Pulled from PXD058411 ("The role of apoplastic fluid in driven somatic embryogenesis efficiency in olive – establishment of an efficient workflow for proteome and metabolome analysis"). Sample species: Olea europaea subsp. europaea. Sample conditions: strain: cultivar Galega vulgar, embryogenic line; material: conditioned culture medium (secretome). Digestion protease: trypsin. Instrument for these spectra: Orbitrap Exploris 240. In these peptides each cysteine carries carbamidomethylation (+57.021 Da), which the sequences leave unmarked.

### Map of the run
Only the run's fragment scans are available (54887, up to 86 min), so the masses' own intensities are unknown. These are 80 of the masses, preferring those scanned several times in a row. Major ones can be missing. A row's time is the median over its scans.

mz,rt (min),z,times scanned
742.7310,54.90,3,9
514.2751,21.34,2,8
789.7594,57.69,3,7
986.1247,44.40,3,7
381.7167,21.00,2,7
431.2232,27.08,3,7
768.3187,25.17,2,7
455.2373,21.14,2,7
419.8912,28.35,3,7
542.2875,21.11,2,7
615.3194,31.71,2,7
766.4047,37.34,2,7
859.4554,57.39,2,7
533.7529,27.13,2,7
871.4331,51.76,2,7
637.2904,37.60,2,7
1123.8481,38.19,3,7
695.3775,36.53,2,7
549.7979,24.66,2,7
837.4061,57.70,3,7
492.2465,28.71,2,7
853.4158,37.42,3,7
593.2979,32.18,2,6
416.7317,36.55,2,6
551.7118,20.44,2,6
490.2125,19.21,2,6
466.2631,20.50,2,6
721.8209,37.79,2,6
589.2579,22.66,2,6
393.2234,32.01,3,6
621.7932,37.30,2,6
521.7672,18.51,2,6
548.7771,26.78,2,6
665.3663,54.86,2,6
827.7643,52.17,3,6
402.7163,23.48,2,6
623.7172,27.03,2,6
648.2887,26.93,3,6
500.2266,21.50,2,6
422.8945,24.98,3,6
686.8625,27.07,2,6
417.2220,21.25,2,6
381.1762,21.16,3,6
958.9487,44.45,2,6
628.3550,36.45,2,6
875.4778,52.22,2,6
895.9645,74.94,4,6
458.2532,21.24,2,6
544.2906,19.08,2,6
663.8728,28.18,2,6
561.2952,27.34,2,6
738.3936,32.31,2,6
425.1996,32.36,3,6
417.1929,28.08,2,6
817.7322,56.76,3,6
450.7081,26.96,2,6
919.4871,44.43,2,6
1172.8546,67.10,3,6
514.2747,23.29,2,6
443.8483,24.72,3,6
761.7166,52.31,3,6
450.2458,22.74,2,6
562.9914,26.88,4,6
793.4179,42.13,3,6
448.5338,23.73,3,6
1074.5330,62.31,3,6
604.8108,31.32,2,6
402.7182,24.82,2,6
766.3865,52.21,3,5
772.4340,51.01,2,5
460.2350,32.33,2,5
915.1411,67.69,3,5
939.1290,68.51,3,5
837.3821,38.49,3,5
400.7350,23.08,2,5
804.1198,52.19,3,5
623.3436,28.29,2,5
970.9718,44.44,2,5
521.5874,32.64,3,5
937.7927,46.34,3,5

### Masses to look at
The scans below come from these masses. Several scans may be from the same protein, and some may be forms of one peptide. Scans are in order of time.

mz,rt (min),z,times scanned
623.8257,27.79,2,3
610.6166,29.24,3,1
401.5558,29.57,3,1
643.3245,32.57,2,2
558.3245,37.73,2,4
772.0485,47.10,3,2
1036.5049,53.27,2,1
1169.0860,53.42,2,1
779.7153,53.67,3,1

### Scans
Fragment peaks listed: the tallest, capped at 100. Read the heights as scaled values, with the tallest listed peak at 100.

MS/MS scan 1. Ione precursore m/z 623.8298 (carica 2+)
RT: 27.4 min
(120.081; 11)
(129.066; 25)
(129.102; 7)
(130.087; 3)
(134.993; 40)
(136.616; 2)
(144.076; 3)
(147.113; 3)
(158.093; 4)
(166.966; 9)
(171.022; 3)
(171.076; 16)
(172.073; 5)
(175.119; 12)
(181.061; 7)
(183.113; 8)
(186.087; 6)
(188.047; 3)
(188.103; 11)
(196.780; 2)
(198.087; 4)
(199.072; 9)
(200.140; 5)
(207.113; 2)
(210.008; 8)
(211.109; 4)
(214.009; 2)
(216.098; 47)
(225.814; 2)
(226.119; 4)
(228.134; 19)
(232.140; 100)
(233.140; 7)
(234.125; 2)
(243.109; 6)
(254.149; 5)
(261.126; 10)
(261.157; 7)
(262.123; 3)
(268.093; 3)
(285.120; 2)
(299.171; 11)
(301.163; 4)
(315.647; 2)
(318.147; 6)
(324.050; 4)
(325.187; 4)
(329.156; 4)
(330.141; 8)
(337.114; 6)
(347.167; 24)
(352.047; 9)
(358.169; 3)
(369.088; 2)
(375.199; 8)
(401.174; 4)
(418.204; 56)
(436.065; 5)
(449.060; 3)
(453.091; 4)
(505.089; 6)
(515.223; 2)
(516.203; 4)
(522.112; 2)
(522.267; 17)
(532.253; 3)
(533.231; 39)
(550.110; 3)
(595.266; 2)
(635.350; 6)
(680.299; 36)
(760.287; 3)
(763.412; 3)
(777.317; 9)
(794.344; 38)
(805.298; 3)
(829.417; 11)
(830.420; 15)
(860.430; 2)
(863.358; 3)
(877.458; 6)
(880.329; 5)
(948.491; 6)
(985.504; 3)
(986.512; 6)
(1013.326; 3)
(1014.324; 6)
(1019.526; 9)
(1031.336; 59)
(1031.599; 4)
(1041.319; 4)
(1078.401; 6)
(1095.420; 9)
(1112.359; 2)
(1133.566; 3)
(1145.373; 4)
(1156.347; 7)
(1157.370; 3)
Best hit: INAANQIFNNK
ID confidence: probable
Protein: GDSL esterase lipase At5g45670-like (OLEA9_A086716, A0A8S0P6S0)
Peak annotations: 147.113 (y1), 261.157 (y2), 375.199 (y3), 522.267 (y4), 635.350 (y5), 763.412 (y6), 877.458 (y7), 948.491 (y8), 1019.526 (y9), 1133.566 (y10), 228.134 (b2), 299.171 (b3), 986.512 (b9), 129.102 (y1-H2O), 130.087 (y1-NH3), 358.169 (y3-NH3), 860.430 (y7-NH3), 211.109 (b2-NH3), 200.140 (a2), 120.081 (F immonium)

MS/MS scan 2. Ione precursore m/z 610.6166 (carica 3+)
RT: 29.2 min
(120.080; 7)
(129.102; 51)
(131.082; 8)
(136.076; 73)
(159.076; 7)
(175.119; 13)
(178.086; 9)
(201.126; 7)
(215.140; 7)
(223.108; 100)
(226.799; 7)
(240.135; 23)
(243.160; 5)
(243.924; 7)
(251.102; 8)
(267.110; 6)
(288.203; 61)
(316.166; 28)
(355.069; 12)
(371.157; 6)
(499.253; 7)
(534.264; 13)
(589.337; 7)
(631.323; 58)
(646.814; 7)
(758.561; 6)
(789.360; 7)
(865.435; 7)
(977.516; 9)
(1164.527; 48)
Best hit: SYSAEKPSDAYPMDIR
ID confidence: secure
Protein: GDSL esterase lipase At5g45670-like (OLEA9_A086716, A0A8S0P6S0)
Peak annotations: 175.119 (y1), 288.203 (y2), 534.264 (y4), 631.323 (y5), 316.166 (y5 2+), 865.435 (y7), 1164.527 (y10), 646.814 (y11 2+), 251.102 (b2), 223.108 (a2), 131.082 (internal-SA-CO), 159.076 (internal-SA), 371.157 (internal-PSDA), 136.076 (Y immonium)

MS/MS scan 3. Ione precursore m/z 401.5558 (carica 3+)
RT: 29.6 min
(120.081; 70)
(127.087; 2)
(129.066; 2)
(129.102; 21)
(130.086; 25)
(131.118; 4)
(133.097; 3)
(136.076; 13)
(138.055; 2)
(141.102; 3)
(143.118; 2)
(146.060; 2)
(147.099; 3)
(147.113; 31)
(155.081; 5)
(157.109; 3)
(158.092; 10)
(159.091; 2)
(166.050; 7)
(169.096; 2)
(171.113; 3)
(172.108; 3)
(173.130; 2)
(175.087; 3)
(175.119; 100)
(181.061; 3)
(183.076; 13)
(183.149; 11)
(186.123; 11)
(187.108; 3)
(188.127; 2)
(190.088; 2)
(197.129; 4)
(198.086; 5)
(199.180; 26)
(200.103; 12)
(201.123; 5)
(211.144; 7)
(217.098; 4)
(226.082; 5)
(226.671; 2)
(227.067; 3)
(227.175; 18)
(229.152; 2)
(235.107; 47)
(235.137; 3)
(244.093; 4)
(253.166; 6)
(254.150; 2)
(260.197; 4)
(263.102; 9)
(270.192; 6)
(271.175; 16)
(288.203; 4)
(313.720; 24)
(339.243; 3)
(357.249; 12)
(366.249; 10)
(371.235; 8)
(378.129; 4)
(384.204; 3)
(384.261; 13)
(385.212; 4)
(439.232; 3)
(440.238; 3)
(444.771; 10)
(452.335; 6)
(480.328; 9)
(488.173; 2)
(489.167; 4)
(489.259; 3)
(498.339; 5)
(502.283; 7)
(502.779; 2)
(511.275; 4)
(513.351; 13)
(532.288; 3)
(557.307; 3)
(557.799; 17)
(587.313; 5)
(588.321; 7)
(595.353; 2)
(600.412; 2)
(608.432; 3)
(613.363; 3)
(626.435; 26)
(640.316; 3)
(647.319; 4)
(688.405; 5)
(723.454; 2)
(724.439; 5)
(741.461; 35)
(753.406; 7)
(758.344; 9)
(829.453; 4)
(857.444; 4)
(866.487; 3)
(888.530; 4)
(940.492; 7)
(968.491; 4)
Best hit: AQDFDLRPLK
ID confidence: secure
Protein: Probable carboxylesterase 8 (OLEA9_A065124, A0A8S0TRW7)
Peak annotations: 147.113 (y1), 260.197 (y2), 357.249 (y3), 513.351 (y4), 626.435 (y5), 313.720 (y5 2+), 741.461 (y6), 371.235 (y6 2+), 888.530 (y7), 444.771 (y7 2+), 502.283 (y8 2+), 200.103 (b2), 129.102 (y1-H2O), 130.086 (y1-NH3), 723.454 (y6-H2O), 724.439 (y6-NH3), 557.307 (y9-H2O 2+), 557.799 (y9-NH3 2+), 183.076 (b2-NH3), 172.108 (a2), 378.129 (internal-DFD), 480.328 (internal-LRPL), 532.288 (internal-FDLR), 120.081 (F immonium)

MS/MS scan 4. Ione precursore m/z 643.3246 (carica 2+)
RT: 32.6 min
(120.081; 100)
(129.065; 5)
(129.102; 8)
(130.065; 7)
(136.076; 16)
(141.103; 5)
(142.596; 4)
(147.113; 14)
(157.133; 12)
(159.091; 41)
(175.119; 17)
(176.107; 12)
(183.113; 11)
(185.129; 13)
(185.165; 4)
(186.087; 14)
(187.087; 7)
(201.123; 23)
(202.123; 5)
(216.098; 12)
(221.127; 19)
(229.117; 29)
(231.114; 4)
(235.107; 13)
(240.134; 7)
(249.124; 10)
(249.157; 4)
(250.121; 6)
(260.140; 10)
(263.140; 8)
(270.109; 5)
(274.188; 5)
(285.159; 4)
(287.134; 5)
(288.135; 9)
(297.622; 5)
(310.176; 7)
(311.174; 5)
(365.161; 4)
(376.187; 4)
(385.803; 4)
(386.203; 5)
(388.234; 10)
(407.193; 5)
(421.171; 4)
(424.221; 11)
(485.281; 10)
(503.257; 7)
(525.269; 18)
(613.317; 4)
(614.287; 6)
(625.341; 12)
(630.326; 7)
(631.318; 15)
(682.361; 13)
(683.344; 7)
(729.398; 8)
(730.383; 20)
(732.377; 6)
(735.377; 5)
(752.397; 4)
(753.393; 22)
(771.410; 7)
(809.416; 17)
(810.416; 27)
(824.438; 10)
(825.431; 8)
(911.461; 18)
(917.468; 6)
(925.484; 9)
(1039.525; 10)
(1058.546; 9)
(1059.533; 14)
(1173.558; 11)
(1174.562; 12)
Best hit: IDFTGQVTNYK
ID confidence: secure
Protein: GDSL esterase lipase At5g45670-like (OLEA9_A086716, A0A8S0P6S0)
Peak annotations: 147.113 (y1), 310.176 (y2), 424.221 (y3), 525.269 (y4), 752.397 (y6), 809.416 (y7), 229.117 (b2), 376.187 (b3), 129.102 (y1-H2O), 407.193 (y3-NH3), 735.377 (y6-NH3), 1039.525 (y9-H2O), 201.123 (a2), 287.134 (internal-TGQ), 386.203 (internal-TGQV), 421.171 (internal-DFTG), 120.081 (F immonium), 136.076 (Y immonium)

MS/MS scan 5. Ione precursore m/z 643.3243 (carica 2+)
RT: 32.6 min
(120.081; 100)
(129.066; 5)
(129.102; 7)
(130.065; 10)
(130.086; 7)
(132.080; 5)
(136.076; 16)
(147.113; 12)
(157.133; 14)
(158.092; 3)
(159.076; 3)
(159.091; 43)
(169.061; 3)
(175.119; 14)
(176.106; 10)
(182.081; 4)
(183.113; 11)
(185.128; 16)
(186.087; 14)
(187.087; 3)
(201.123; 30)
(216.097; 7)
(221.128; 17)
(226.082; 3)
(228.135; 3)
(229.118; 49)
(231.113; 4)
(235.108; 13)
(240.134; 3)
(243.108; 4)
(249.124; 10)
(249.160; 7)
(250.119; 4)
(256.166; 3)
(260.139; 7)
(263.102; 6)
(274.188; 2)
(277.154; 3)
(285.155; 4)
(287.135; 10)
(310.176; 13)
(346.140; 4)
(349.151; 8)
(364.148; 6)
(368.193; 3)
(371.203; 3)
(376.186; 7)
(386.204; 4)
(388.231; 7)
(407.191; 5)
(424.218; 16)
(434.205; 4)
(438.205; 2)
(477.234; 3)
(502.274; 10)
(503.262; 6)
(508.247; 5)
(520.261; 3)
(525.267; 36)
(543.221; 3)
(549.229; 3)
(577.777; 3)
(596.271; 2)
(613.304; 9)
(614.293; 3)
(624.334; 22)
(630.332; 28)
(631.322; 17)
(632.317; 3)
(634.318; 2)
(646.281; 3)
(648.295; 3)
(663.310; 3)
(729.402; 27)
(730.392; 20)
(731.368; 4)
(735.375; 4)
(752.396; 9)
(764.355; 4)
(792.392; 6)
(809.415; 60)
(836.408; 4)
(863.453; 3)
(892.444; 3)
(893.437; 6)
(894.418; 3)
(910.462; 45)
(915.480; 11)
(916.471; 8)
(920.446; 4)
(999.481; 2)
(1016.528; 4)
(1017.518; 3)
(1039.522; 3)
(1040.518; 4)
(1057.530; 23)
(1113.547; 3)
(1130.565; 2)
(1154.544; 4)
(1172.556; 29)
Same precursor as scan 4 and at about the same time. The peaks in common include scan 4's b2, b3, y1, y2, y3, y4, y6 and y7.
Best hit: IDFTGQVTNYK
ID confidence: secure
Protein: GDSL esterase lipase At5g45670-like (OLEA9_A086716, A0A8S0P6S0)
Peak annotations: 147.113 (y1), 310.176 (y2), 424.218 (y3), 525.267 (y4), 624.334 (y5), 752.396 (y6), 809.415 (y7), 910.462 (y8), 1057.530 (y9), 1172.556 (y10), 229.118 (b2), 376.186 (b3), 477.234 (b4), 129.102 (y1-H2O), 130.086 (y1-NH3), 407.191 (y3-NH3), 792.392 (y7-NH3), 892.444 (y8-H2O), 893.437 (y8-NH3), 1039.522 (y9-H2O), 520.261 (y9-H2O 2+), 1154.544 (y10-H2O), 577.777 (y10-H2O 2+), 201.123 (a2), 634.318 (parent-H2O 2+), 158.092 (internal-GQ-CO), 159.076 (internal-TG), 186.087 (internal-GQ), 216.097 (internal-TN), 221.128 (internal-FT-CO), 228.135 (internal-QV), 231.113 (internal-FT-H2O), 235.108 (internal-DF-CO), 249.124 (internal-FT), 263.102 (internal-DF), 285.155 (internal-GQV), 287.135 (internal-TGQ), 346.140 (internal-DFT-H2O), 364.148 (internal-DFT), 386.204 (internal-TGQV), 434.205 (internal-FTGQ), 120.081 (F immonium), 136.076 (Y immonium), 1040.518 (y9-H2O M+1)

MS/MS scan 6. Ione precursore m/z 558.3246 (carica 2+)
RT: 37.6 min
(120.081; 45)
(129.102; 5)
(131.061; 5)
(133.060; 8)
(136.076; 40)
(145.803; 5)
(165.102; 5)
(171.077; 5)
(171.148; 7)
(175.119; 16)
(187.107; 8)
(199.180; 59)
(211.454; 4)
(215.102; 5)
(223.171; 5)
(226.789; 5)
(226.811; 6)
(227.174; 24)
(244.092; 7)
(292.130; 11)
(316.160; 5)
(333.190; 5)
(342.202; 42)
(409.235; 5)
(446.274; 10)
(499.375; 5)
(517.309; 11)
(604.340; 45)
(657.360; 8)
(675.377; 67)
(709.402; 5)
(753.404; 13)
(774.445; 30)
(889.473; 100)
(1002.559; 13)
Best hit: LLDVASAIASR
ID confidence: secure
Protein: Uncharacterized protein LOC111412063 (OLEA9_A090475, A0A8S0P6C8)
Peak annotations: 175.119 (y1), 333.190 (y3), 446.274 (y4), 517.309 (y5), 604.340 (y6), 675.377 (y7), 774.445 (y8), 889.473 (y9), 1002.559 (y10), 227.174 (b2), 342.202 (b3), 316.160 (y3-NH3), 657.360 (y7-H2O), 199.180 (a2), 187.107 (internal-DV-CO), 215.102 (internal-DV)

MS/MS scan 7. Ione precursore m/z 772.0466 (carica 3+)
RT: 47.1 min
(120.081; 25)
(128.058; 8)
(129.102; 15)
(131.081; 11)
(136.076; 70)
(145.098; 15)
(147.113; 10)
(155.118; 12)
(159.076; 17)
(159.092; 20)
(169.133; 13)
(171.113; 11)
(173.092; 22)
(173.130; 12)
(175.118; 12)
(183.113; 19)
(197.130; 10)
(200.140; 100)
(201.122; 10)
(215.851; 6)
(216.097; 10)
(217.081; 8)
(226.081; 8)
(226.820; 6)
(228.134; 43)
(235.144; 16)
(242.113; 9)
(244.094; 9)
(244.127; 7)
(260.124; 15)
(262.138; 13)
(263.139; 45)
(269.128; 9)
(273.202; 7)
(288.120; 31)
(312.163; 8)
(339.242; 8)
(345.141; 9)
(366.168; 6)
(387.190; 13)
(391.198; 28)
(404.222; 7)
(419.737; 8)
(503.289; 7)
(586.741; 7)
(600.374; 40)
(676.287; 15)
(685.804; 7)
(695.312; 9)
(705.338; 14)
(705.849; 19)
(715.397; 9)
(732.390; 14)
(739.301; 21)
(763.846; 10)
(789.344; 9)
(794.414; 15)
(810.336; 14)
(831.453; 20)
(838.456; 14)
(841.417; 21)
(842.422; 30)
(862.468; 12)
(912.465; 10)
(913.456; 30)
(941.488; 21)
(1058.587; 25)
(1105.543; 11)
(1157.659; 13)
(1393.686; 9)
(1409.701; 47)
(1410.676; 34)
Best hit: NLYVATNEPDTSFFDPLKDK
ID confidence: probable
Protein: Uncharacterized protein LOC111412063 (OLEA9_A090475, A0A8S0P6C8)
Peak annotations: 147.113 (y1), 262.138 (y2), 600.374 (y5), 715.397 (y6), 862.468 (y7), 1409.701 (y12), 228.134 (b2), 391.198 (b3), 129.102 (y1-H2O), 244.127 (y2-H2O), 200.140 (a2), 345.141 (internal-TNE), 120.081 (F immonium), 136.076 (Y immonium)

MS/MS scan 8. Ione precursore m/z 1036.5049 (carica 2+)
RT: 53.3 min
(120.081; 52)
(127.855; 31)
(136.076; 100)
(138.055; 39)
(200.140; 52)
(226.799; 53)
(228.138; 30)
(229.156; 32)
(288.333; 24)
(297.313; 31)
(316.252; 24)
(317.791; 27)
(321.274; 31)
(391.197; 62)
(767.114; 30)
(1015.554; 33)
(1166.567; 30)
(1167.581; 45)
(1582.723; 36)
Best hit: NLYVATN(+0.98)EPDTSFFDPLK
ID confidence: uncertain
Alternative assignments: NLYVATNEPDTSFFDPLK isolated at M+1 (outside chance)
A deamidated peptide is hard to tell from a heavier isotope of the unmodified one.
Protein: Uncharacterized protein LOC111412063 (OLEA9_A090475, A0A8S0P6C8), if the peptide is right
Peak annotations, assuming the first: 1166.567 (y10), 1582.723 (y14), 228.138 (b2), 391.197 (b3), 200.140 (a2), 120.081 (F immonium), 136.076 (Y immonium)

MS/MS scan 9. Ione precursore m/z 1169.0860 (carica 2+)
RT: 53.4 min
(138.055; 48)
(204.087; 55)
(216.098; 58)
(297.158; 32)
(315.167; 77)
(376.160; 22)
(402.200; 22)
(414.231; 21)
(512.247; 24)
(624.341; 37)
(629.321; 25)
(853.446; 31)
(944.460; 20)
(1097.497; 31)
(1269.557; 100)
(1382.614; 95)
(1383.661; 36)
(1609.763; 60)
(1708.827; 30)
Best hit: NTVSQVVNILGDEDSAANYLSK
ID confidence: probable
Protein: GDSL esterase lipase At5g45670-like (OLEA9_A086716, A0A8S0P6S0)
Peak annotations: 624.341 (y5), 853.446 (y8), 1097.497 (y10), 1269.557 (y12), 1609.763 (y15), 1708.827 (y16), 216.098 (b2), 315.167 (b3), 402.200 (b4), 629.321 (b6), 297.158 (b3-H2O), 512.247 (b5-H2O)

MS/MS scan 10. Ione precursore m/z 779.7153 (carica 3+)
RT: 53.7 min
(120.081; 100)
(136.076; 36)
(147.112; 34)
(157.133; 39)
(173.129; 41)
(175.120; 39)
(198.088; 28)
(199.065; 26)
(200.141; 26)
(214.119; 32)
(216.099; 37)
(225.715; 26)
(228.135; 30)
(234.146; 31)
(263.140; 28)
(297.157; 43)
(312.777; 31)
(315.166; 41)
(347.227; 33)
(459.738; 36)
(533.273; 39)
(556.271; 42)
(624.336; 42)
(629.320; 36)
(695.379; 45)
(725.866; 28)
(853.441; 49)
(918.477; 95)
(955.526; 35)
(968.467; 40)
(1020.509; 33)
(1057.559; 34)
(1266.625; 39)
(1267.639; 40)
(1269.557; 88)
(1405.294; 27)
The same neutral mass as scan 9, in a different charge state and at about the same time. The peaks in common include scan 9's b2, b3, b6, y5, y8 and y12.
Best hit: NTVSQVVNILGDEDSAANYLSK
ID confidence: probable
Protein: GDSL esterase lipase At5g45670-like (OLEA9_A086716, A0A8S0P6S0)
Peak annotations: 147.112 (y1), 234.146 (y2), 347.227 (y3), 624.336 (y5), 695.379 (y6), 853.441 (y8), 968.467 (y9), 1269.557 (y12), 216.099 (b2), 315.166 (b3), 629.320 (b6), 955.526 (b9), 198.088 (b2-H2O), 297.157 (b3-H2O), 200.141 (internal-QV-CO), 214.119 (internal-VN), 228.135 (internal-QV), 136.076 (Y immonium)

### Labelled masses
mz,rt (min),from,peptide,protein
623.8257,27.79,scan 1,INAANQIFNNK,GDSL esterase lipase At5g45670-like (A0A8S0P6S0)
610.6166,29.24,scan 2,SYSAEKPSDAYPMDIR,GDSL esterase lipase At5g45670-like (A0A8S0P6S0)
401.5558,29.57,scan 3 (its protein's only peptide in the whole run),AQDFDLRPLK,Probable carboxylesterase 8 (A0A8S0TRW7) (rests on one peptide)
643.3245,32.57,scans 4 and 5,IDFTGQVTNYK,GDSL esterase lipase At5g45670-like (A0A8S0P6S0)
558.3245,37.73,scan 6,LLDVASAIASR,Uncharacterized protein LOC111412063 (A0A8S0P6C8)
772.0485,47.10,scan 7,NLYVATNEPDTSFFDPLKDK,Uncharacterized protein LOC111412063 (A0A8S0P6C8)
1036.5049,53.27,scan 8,NLYVATN(+0.98)EPDTSFFDPLK (only a guess),"Uncharacterized protein LOC111412063 (A0A8S0P6C8), if the peptide is right"
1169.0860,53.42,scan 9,NTVSQVVNILGDEDSAANYLSK,GDSL esterase lipase At5g45670-like (A0A8S0P6S0)
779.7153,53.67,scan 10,NTVSQVVNILGDEDSAANYLSK,GDSL esterase lipase At5g45670-like (A0A8S0P6S0)

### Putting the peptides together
- Scans 1, 2, 4, 5, 9 and 10: 4 peptides of GDSL esterase lipase At5g45670-like (OLEA9_A086716, A0A8S0P6S0). These scans cover residues 131-163, 248-258 and 348-363 of its 368 residues.
- Scans 6 and 7: 2 peptides of Uncharacterized protein LOC111412063 (OLEA9_A090475, A0A8S0P6C8). These scans cover residues 428-438 and 485-504 of its 579 residues. Scan 8 may belong here too.